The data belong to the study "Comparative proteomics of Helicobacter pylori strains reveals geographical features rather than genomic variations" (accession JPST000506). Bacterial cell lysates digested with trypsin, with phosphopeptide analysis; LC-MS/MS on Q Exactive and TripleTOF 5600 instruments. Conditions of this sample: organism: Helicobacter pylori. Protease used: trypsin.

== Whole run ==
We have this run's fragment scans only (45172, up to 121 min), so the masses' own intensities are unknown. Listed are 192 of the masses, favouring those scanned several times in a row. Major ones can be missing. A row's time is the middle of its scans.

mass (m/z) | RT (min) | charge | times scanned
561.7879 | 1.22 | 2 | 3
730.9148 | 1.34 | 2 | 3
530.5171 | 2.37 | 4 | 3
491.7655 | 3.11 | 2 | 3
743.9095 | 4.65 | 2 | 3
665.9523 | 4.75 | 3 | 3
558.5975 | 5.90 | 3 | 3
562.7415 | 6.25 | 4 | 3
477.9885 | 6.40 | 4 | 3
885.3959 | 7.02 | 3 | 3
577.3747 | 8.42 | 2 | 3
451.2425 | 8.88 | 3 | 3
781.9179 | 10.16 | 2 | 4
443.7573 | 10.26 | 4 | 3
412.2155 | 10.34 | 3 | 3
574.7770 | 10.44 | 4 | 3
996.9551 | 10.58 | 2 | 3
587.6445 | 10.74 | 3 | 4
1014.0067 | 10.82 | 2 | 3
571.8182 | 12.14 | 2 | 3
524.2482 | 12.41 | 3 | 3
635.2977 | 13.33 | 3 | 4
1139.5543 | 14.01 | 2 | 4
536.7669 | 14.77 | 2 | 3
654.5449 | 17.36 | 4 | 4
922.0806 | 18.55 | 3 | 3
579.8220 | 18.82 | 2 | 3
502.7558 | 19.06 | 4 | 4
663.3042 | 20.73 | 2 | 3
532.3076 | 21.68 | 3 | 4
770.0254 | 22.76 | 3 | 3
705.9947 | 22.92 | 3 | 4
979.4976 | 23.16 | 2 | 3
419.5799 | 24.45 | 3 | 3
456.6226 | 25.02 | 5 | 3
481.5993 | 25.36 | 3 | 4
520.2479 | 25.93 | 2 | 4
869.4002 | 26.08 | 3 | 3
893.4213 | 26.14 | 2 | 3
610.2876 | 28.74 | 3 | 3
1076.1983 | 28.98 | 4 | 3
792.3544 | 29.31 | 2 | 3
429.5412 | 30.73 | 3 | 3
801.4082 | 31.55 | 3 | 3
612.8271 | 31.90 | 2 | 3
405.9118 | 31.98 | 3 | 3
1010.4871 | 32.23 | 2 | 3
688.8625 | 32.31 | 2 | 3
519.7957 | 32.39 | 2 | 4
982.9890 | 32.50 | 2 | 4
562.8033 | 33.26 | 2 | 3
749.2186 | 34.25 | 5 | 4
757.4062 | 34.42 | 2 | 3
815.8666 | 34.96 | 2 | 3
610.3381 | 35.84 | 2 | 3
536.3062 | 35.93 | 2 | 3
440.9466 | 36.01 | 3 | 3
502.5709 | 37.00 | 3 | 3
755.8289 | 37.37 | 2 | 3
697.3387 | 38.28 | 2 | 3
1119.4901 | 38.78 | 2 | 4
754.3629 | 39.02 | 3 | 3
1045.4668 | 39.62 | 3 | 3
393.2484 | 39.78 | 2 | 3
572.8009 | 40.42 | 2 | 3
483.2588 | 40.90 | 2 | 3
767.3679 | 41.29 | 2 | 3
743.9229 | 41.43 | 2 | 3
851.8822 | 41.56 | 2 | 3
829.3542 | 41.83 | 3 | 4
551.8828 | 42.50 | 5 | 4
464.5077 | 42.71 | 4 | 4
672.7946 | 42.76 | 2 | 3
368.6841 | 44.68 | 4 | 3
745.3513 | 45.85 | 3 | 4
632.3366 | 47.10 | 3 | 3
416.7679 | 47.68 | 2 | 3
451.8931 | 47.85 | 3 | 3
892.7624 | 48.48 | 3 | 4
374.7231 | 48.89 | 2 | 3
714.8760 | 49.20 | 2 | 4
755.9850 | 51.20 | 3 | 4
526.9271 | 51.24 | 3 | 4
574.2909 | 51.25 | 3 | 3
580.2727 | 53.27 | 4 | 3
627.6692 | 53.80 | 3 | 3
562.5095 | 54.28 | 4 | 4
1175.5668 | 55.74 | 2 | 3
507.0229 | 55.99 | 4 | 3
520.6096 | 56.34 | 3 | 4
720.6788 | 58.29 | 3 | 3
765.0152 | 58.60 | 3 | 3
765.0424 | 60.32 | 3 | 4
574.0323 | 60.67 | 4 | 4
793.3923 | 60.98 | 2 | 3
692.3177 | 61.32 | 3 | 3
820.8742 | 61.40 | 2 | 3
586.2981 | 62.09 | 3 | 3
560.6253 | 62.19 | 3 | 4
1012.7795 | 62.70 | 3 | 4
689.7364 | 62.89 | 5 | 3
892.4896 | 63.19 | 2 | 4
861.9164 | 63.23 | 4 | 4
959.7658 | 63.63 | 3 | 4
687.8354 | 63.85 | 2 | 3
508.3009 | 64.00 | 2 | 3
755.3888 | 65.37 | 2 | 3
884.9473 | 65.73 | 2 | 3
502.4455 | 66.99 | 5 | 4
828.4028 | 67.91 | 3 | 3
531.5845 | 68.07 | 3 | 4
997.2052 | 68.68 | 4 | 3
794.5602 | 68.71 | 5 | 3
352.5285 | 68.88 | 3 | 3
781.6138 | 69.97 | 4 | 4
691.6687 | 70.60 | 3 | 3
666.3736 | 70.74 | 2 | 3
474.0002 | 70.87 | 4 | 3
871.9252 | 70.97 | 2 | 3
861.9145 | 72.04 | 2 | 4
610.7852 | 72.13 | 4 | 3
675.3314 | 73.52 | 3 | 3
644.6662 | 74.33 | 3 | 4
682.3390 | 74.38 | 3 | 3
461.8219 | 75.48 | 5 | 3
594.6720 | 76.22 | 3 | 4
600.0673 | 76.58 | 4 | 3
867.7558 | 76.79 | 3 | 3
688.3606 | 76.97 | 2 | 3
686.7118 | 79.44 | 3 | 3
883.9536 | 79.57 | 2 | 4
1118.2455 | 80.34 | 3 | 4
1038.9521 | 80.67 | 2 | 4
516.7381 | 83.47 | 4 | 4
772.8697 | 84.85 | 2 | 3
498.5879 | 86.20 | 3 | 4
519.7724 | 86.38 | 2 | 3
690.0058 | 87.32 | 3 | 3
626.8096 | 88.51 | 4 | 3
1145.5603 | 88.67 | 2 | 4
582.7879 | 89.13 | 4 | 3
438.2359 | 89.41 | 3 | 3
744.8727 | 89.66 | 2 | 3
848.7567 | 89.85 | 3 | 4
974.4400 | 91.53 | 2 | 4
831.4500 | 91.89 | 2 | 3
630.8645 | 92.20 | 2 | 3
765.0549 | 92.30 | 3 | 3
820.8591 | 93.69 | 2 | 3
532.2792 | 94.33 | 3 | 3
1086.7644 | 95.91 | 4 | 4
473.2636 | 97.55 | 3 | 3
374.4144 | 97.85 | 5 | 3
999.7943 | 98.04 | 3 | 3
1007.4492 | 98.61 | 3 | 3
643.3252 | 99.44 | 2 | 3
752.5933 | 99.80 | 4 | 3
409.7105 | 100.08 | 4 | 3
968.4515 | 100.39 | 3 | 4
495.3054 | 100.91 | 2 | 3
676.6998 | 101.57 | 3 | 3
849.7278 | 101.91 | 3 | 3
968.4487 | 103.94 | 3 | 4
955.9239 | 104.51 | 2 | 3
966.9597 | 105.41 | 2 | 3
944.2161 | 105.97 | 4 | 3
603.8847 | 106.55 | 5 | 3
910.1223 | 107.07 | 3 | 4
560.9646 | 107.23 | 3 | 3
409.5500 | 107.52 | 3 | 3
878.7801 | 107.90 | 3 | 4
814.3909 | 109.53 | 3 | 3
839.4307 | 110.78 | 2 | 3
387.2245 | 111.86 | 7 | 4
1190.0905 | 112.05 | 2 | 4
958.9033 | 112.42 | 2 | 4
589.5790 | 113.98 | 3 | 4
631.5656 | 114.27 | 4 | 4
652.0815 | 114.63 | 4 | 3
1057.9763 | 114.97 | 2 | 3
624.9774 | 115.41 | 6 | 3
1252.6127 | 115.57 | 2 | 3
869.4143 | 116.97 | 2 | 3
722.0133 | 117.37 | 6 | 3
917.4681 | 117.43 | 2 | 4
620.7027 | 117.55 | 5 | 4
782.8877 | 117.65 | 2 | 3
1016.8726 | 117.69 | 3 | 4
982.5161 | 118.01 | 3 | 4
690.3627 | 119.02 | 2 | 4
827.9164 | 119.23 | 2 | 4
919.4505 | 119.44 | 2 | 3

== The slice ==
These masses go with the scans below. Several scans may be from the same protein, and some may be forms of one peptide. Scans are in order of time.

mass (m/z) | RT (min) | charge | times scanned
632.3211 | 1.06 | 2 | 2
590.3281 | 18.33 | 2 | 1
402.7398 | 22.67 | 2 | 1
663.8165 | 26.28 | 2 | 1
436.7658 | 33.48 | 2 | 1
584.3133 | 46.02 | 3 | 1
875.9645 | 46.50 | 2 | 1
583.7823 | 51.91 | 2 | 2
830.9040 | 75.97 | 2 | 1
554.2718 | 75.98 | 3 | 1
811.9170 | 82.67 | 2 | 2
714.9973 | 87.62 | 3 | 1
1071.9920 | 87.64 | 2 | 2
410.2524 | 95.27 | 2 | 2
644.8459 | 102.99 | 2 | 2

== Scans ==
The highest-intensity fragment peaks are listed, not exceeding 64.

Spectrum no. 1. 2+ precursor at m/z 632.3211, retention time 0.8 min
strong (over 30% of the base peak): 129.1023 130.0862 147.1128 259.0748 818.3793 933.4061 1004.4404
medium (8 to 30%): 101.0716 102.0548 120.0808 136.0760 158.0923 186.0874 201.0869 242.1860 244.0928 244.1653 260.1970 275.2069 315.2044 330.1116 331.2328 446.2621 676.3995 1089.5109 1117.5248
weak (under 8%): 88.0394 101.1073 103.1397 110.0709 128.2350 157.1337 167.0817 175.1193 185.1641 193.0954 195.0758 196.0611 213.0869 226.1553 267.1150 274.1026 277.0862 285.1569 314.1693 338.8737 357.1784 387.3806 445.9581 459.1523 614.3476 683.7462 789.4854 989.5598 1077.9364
ID: NAVRDFDDALK
Reliability: confident, 99%
Marked peaks:
  147.1128 y1
  129.1023 y1-H2O
  130.0862 y1-NH3
  933.4061 b8
  1004.4404 b9
  818.3793 b7
  260.1970 y2
  331.2328 y3
  120.0808 Imm-F
  158.0923 a2
  186.0874 b2
  446.2621 y4
  242.1860 y2-H2O
  1117.5248 b10
  88.0394 Imm-D
  101.1073 Imm-K
  285.1569 b3

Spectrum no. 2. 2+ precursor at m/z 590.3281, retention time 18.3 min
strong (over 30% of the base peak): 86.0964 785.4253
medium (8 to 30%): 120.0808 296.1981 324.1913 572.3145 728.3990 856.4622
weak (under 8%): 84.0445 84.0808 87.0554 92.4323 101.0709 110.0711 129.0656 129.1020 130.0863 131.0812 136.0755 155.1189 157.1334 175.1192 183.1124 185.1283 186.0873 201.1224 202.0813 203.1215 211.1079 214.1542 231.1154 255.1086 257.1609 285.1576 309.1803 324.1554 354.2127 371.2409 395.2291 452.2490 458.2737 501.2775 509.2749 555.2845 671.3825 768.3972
ID: [-17.0265]-QVIAGGVNSPVR
Reliability: confident, 99%
Marked peaks:
  86.0964 Imm-L/I
  785.4253 y8
  324.1913 b3
  572.3145 y5
  856.4622 y9
  728.3990 y7
  296.1981 a3
  458.2737 y4
  395.2291 b4
  175.1192 y1
  671.3825 y6
  371.2409 y3
  509.2749 b6
  157.1334 int IA-CO
  354.2127 y3-NH3
  257.1609 y2-NH3
  183.1124 a2
  185.1283 int IA
  186.0873 int AGG
  452.2490 b5
  87.0554 Imm-N
  129.0656 int AG
  768.3972 y8-NH3
  84.0445 a1
  101.0709 Imm-Q
  285.1576 int AGGV
  202.0813 int NS
  211.1079 b2
  555.2845 y5-NH3

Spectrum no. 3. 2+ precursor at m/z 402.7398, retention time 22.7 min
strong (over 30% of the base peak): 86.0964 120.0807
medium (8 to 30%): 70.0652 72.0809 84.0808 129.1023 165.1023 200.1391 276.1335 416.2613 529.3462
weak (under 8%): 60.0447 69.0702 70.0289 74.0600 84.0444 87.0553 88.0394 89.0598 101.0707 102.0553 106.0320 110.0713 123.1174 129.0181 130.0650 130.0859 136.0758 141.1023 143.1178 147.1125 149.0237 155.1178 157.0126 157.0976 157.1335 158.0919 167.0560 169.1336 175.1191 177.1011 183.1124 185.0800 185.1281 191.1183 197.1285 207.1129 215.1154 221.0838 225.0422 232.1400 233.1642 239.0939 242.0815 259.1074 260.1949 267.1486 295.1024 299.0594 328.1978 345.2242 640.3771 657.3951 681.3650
ID: FQIALGR
Reliability: confident, 99%
Marked peaks:
  120.0807 Imm-F
  86.0964 Imm-L/I
  529.3462 y5
  416.2613 y4
  276.1335 b2
  175.1191 y1
  84.0444 Imm-Q-NH3
  259.1074 b2-NH3
  232.1400 y2
  640.3771 y6-NH3
  345.2242 y3
  157.1335 int IA-CO
  328.1978 y3-NH3
  101.0707 Imm-Q
  158.0919 y1-NH3
  185.1281 int IA
  215.1154 y2-NH3

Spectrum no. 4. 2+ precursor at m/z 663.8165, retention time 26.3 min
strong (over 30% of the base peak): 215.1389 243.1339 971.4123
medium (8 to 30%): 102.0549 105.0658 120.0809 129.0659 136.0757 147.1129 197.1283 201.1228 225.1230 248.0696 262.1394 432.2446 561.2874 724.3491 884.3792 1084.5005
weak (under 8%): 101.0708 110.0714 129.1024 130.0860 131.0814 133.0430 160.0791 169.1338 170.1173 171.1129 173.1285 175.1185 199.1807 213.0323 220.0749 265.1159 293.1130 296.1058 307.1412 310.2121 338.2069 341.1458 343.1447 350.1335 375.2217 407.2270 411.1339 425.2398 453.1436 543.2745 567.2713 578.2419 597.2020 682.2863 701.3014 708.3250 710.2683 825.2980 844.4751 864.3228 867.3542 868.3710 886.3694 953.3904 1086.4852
ID: EIISC[+57.0215]YEGLDK
Reliability: confident, 99%
Marked peaks:
  215.1389 a2
  971.4123 y8
  243.1339 b2
  432.2446 y4
  1084.5005 y9
  724.3491 y6
  884.3792 y7
  262.1394 y2
  561.2874 y5
  225.1230 b2-H2O
  201.1228 int IS
  248.0696 int SC[+57.0215]
  147.1129 y1
  136.0757 Imm-Y
  102.0549 a1
  173.1285 int IS-CO
  129.1024 y1-H2O
  133.0430 Imm-C(cam)
  338.2069 b3-H2O
  130.0860 y1-NH3
  543.2745 y5-H2O
  375.2217 y3
  350.1335 int YEG
  293.1130 int YE
  411.1339 int SC[+57.0215]Y
  220.0749 int SC[+57.0215]-CO
  453.1436 int C[+57.0215]YE
  425.2398 b4-H2O
  171.1129 int GL
  867.3542 y7-NH3
  265.1159 int YE-CO

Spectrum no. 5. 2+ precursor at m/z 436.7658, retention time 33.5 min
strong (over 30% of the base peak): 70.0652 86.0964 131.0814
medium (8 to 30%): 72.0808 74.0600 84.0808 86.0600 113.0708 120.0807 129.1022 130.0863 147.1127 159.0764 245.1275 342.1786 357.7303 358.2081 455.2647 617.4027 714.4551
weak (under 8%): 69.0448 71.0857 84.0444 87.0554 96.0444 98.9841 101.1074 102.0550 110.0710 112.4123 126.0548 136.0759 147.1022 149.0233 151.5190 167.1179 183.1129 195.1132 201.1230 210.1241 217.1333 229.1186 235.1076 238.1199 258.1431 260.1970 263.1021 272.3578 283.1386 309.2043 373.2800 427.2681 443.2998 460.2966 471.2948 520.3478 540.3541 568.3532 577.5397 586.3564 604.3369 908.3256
ID: GTPPFILK
Reliability: confident, 99%
Marked peaks:
  70.0652 Imm-P
  86.0964 Imm-L/I
  131.0814 a2
  120.0807 Imm-F
  617.4027 y5
  159.0764 b2
  74.0600 Imm-T
  147.1127 y1
  129.1022 y1-H2O
  714.4551 y6
  455.2647 int PPFI
  130.0863 y1-NH3
  84.0808 Imm-K-NH3
  245.1275 int PF
  342.1786 int PPF
  357.7303 y6^2
  260.1970 y2
  568.3532 int PPFIL
  373.2800 y3
  217.1333 int PF-CO
  520.3478 y4
  195.1132 int PP
  309.2043 y5^2
  471.2948 int PFIL
  101.1074 Imm-K
  167.1179 int PP-CO
  238.1199 b3-H2O

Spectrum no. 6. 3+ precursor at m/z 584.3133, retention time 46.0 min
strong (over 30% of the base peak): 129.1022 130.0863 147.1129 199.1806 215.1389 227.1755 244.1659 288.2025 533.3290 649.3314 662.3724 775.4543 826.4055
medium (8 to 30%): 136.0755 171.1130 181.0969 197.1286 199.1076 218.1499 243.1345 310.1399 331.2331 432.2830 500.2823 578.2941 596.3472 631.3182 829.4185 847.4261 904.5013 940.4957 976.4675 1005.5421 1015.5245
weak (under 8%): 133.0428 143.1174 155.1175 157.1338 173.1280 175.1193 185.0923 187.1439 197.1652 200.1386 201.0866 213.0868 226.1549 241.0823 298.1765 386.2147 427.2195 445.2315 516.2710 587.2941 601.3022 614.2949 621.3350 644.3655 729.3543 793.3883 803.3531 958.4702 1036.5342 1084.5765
ID: KGTSFGAPTELETTLAK
Reliability: confident, 99%
Marked peaks:
  649.3314 b7
  129.1022 y1-H2O
  662.3724 y6
  215.1389 int TL
  533.3290 y5
  147.1129 y1
  775.4543 y7
  130.0863 y1-NH3
  829.4185 b9-H2O
  218.1499 y2
  976.4675 b10
  904.5013 y8
  1005.5421 y9
  181.0969 int PT-H2O
  578.2941 b6
  847.4261 b9
  631.3182 b7-H2O
  197.1286 int TL-H2O
  171.1130 int PT-CO
  243.1345 int EL
  432.2830 y4
  199.1076 int PT
  331.2331 y3
  187.1439 int TL-CO
  621.3350 a7
  200.1386 y2-H2O
  644.3655 y6-H2O
  729.3543 b8-NH3
  958.4702 b10-H2O
  1084.5765 y10-H2O
  445.2315 int LETT

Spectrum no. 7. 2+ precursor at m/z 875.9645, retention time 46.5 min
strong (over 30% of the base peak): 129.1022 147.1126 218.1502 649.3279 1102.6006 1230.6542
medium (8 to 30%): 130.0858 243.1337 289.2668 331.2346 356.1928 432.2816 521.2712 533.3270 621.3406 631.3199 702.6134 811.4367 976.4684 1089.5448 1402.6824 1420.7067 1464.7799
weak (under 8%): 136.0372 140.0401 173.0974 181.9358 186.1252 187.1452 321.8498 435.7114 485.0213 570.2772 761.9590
The same neutral mass as scan 6, at another charge and at about the same time. Shared peaks include scan 6's b7, b10, y1, y2, y3, y4 and y5.
ID: KGTSFGAPTELETTLAK
Reliability: confident, 99%
Marked peaks:
  1102.6006 y10
  129.1022 y1-H2O
  649.3279 b7
  218.1502 y2
  1230.6542 y12
  147.1126 y1
  533.3270 y5
  976.4684 b10
  130.0858 y1-NH3
  1089.5448 b11
  521.2712 b5
  1402.6824 b14-H2O
  631.3199 b7-H2O
  356.1928 b4-H2O
  1420.7067 b14
  1464.7799 y14
  331.2346 y3
  432.2816 y4
  243.1337 int EL
  186.1252 b2
  570.2772 int PTELE

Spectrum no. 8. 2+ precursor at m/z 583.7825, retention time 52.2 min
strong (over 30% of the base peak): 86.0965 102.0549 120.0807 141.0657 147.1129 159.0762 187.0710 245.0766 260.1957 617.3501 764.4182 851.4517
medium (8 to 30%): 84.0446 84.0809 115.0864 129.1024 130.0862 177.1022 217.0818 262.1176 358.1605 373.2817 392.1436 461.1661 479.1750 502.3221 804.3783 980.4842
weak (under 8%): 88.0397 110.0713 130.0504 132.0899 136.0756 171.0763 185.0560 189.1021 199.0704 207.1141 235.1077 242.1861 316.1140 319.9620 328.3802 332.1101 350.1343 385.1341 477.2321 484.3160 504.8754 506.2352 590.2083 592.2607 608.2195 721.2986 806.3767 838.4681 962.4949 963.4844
ID: ADESFDEIIK
Reliability: confident, 99%
Marked peaks:
  187.0710 b2
  159.0762 a2
  147.1129 y1
  102.0549 Imm-E
  851.4517 y7
  245.0766 int DE
  120.0807 Imm-F
  764.4182 y6
  617.3501 y5
  86.0965 Imm-L/I
  260.1957 y2
  84.0446 Imm-E-H2O
  130.0862 y1-NH3
  84.0809 Imm-K-NH3
  502.3221 y4
  217.0818 int ES
  129.1024 y1-H2O
  479.1750 int DESF
  980.4842 y8
  358.1605 int DEI
  373.2817 y3
  392.1436 int FDE
  88.0397 Imm-D
  316.1140 b3
  199.0704 int ES-H2O
  235.1077 int SF
  332.1101 int DES
  242.1861 y2-H2O
  385.1341 b4-H2O
  207.1141 int SF-CO
  484.3160 y4-H2O
  350.1343 int SFD

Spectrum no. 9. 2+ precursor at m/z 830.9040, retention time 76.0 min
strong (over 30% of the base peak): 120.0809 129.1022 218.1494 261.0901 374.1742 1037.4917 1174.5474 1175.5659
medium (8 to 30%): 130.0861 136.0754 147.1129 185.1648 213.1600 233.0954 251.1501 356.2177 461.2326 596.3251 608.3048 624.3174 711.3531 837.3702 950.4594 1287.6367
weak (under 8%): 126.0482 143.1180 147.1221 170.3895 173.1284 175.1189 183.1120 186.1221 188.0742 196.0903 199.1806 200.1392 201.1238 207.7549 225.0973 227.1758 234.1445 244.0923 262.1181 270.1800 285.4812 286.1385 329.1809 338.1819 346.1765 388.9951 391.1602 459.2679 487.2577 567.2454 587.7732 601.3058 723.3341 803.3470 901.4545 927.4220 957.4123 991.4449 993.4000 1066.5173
ID: MELLHSINDFNEAK
Reliability: confident, 99%
Marked peaks:
  261.0901 b2
  374.1742 b3
  1037.4917 y9
  1174.5474 y10
  129.1022 y1-H2O
  218.1494 y2
  120.0809 Imm-F
  147.1129 y1
  837.3702 y7
  608.3048 y5
  596.3251 a5
  130.0861 y1-NH3
  233.0954 a2
  624.3174 b5
  356.2177 int ELL
  950.4594 y8
  1287.6367 y11
  251.1501 int LH
  711.3531 b6
  461.2326 y4
  199.1806 int LL-CO
  723.3341 y6
  227.1758 int LL
  200.1392 y2-H2O
  329.1809 y3-H2O
  487.2577 b4
  201.1238 y2-NH3
  225.0973 int HS
  262.1181 int FN
  338.1819 int LHS
  244.0923 int NE
  391.1602 int FNE
  346.1765 a3
  587.7732 y10^2

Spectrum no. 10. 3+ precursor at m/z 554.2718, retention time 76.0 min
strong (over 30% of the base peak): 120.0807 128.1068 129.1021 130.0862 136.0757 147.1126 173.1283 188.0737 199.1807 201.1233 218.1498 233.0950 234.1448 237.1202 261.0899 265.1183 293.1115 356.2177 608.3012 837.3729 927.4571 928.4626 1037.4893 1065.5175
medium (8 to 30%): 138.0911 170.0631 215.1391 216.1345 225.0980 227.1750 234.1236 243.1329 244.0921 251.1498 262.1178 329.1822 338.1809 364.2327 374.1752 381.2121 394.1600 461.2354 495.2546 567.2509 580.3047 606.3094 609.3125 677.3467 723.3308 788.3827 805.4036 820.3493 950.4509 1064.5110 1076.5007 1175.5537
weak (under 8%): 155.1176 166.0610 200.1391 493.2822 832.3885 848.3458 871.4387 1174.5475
The same neutral mass as scan 9, at another charge and at about the same time. Shared peaks include that scan's y2, y4, y5, y6, y7, y8, y9 and y10.
ID: MELLHSINDFNEAK
Reliability: confident, 99%
Marked peaks:
  233.0950 a2
  120.0807 Imm-F
  129.1021 y1-H2O
  1037.4893 y9
  261.0899 b2
  147.1126 y1
  218.1498 y2
  837.3729 y7
  130.0862 y1-NH3
  201.1233 y2-NH3
  608.3012 y5
  199.1807 int LL-CO
  356.2177 int ELL
  950.4509 y8
  251.1498 int LH
  215.1391 int EL-CO
  461.2354 y4
  225.0980 int HS
  243.1329 int EL
  364.2327 int LLH
  606.3094 b5-H2O
  329.1822 y3-H2O
  227.1750 int LL
  820.3493 y7-NH3
  723.3308 y6
  244.0921 int NE
  234.1236 int FN-CO
  262.1178 int FN
  374.1752 b3
  338.1809 int LHS
  200.1391 y2-H2O
  1174.5475 y10

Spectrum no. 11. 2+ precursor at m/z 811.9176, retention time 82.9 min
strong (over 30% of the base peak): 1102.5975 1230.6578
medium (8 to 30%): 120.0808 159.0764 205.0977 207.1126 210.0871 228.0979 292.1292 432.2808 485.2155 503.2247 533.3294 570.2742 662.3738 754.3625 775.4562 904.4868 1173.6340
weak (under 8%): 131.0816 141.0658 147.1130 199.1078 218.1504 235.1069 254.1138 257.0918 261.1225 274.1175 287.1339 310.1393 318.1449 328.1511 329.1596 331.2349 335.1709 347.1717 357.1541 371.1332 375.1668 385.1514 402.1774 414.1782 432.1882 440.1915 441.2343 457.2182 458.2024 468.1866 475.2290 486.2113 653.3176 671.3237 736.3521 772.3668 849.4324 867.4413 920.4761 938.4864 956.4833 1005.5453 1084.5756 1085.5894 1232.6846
Against scan 7, this peptide measures about 128.09 Da lighter. Recurring here: that scan's y1, y2, y3, y4, y5, y10 and y12.
ID: GTSFGAPTELETTLAK
Reliability: confident, 99%
Marked peaks:
  1102.5975 y10
  1230.6578 y12
  120.0808 Imm-F
  228.0979 b3-H2O
  503.2247 b6-H2O
  292.1292 int SFG
  207.1126 int SF-CO
  533.3294 y5
  1173.6340 y11
  775.4562 y7
  662.3738 y6
  159.0764 b2
  570.2742 int PTELE
  432.2808 y4
  205.0977 int FG
  375.1668 b4-H2O
  274.1175 int SFG-H2O
  441.2343 int PTEL
  1005.5453 y9
  328.1511 int PTE
  310.1393 int PTE-H2O
  199.1078 int PT
  141.0658 b2-H2O
  235.1069 int SF
  432.1882 b5-H2O
  147.1130 y1
  218.1504 y2
  671.3237 int PTELET
  331.2349 y3
  131.0816 a2

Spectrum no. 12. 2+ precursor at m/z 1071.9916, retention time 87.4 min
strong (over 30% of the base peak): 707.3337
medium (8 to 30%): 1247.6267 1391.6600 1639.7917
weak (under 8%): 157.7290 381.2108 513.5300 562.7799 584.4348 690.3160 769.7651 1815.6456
ID: AGSGC[+57.0215]ATFGSPSSLGVPNDFSK
Reliability: tentative, 60%
Also possible: something else (tentative, 40%)
Marked peaks:
  707.3337 y6
  1247.6267 y12
  1639.7917 y16
  1391.6600 y14
  690.3160 y6-NH3
  381.2108 y3

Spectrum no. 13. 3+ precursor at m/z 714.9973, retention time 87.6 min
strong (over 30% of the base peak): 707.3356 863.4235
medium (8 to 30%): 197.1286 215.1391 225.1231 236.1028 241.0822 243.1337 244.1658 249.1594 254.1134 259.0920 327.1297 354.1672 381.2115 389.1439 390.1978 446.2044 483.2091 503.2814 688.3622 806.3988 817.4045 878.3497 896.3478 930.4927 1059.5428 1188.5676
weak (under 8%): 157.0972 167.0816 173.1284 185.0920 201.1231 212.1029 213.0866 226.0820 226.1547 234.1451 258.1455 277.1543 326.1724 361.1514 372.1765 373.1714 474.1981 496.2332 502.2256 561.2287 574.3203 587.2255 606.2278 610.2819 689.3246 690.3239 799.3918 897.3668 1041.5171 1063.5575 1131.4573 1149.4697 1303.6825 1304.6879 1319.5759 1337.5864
ID: AGSGC[+57.0215]ATFGSPSSLGVPNDFSK
Reliability: fairly confident, 90%
Marked peaks:
  707.3356 y6
  863.4235 y8
  327.1297 int PND
  878.3497 b10-H2O
  354.1672 y6^2
  896.3478 b10
  381.2115 y3
  806.3988 y7
  587.2255 b7-H2O
  474.1981 int PNDF
  258.1455 int SLG
  1149.4697 b13-H2O
  610.2819 y5
  234.1451 y2
  689.3246 y6-H2O
  496.2332 y4
  1063.5575 y10
  1319.5759 b15-H2O
  561.2287 int PNDFS
  1337.5864 b15

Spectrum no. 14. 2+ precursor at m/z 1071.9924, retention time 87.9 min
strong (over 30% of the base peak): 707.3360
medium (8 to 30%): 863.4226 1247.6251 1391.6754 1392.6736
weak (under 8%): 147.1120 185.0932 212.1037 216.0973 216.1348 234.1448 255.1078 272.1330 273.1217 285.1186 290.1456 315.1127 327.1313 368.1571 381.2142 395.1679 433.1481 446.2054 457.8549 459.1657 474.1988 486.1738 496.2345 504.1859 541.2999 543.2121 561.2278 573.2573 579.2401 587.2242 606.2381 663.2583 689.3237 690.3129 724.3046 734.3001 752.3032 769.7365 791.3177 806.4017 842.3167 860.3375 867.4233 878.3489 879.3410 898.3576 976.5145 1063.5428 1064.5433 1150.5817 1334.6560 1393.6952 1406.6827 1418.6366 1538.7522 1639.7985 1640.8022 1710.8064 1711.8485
The same neutral mass as scan 13, at another charge and at about the same time. The peaks in common include that scan's y2, y3, y4, y6, y7, y8 and y10.
ID: AGSGC[+57.0215]ATFGSPSSLGVPNDFSK
Reliability: confident, 99%
Marked peaks:
  707.3360 y6
  1247.6251 y12
  863.4226 y8
  1392.6736 y14 13C
  1391.6754 y14
  1538.7522 y15
  327.1313 int PND
  690.3129 y6-NH3
  1334.6560 y13
  381.2142 y3
  587.2242 b7-H2O
  878.3489 b10-H2O
  689.3237 y6-H2O
  234.1448 y2
  1640.8022 y16 13C
  474.1988 int PNDF
  734.3001 b8-H2O
  496.2345 y4
  976.5145 y9
  1639.7985 y16
  806.4017 y7
  433.1481 b5
  561.2278 int PNDFS
  486.1738 b6-H2O
  1418.6366 b16-H2O
  1710.8064 y17
  791.3177 b9-H2O
  752.3032 b8
  1150.5817 y11
  1063.5428 y10
  504.1859 b6
  541.2999 int PSSLGV
  255.1078 b4-H2O
  724.3046 a8
  216.1348 y2-H2O
  212.1037 int PN
  273.1217 b4
  185.0932 int SP
  216.0973 b3
  147.1120 y1

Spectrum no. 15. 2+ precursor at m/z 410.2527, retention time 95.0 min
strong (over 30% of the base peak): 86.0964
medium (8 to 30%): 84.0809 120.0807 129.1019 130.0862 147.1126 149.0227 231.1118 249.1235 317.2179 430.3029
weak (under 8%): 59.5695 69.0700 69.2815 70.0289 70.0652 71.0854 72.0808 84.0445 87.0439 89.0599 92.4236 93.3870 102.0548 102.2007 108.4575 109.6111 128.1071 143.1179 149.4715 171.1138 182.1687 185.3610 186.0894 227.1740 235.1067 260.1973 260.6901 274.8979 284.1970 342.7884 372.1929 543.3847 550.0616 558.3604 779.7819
ID: EFLLGLK
Reliability: fairly confident, 90%
Marked peaks:
  86.0964 Imm-L/I
  317.2179 y3
  147.1126 y1
  120.0807 Imm-F
  430.3029 y4
  129.1019 y1-H2O
  130.0862 y1-NH3
  84.0809 Imm-K-NH3
  249.1235 a2
  143.1179 int LG-CO
  260.1973 y2
  543.3847 y5
  84.0445 Imm-E-H2O
  372.1929 b3-H2O
  284.1970 int LLG
  227.1740 int LL
  102.0548 a1
  171.1138 int LG

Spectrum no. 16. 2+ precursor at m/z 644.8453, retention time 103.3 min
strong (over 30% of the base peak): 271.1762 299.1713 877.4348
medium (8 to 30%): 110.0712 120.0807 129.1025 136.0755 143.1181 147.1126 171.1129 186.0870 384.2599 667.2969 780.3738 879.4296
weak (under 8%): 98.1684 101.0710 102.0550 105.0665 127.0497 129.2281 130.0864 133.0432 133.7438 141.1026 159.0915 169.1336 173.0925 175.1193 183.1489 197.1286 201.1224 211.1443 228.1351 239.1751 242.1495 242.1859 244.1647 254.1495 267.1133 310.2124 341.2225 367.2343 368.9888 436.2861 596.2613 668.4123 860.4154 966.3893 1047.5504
ID: IGAGLPLAC[+57.0215]FGGR
Reliability: confident, 99%
Marked peaks:
  877.4348 y8
  271.1762 a4
  299.1713 b4
  120.0807 Imm-F
  143.1181 a2
  171.1129 b2
  667.2969 y6
  186.0870 int GAG
  780.3738 y7
  211.1443 int LP
  175.1193 y1
  596.2613 y5
  242.1495 b3
  183.1489 int LP-CO
  1047.5504 y10
  860.4154 y8-NH3
  133.0432 Imm-C(cam)

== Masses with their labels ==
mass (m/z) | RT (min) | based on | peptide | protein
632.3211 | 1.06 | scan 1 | NAVRDFDDALK | hemL
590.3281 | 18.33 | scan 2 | [-17.0265]-QVIAGGVNSPVR | hemL
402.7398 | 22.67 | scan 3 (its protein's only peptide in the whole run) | FQIALGR | Outer membrane family protein (A0AAE7DU72) (rests on one peptide)
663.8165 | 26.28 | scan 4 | EIISC[+57.0215]YEGLDK | hemL
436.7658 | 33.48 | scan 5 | GTPPFILK | hemL
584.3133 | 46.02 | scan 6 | KGTSFGAPTELETTLAK | hemL
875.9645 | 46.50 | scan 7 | KGTSFGAPTELETTLAK | hemL
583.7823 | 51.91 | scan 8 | ADESFDEIIK | a variant or close relative of hemL
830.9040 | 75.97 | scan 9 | MELLHSINDFNEAK | hemL
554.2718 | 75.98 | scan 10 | MELLHSINDFNEAK | hemL
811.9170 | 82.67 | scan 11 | GTSFGAPTELETTLAK | hemL
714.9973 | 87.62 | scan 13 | AGSGC[+57.0215]ATFGSPSSLGVPNDFSK | hemL
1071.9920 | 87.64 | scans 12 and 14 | AGSGC[+57.0215]ATFGSPSSLGVPNDFSK | hemL
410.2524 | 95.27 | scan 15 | EFLLGLK | hemL
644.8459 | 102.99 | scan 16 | IGAGLPLAC[+57.0215]FGGR | hemL

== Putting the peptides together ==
- Scans 1, 2, 4, 5, 6, 7, 8, 9, 10, 11, 13, 14, 15 and 16: 11 peptides of Glutamate-1-semialdehyde 2,1-aminomutase (hemL, Q9ZMD0) or of its close relatives. Scan 12 may belong here too.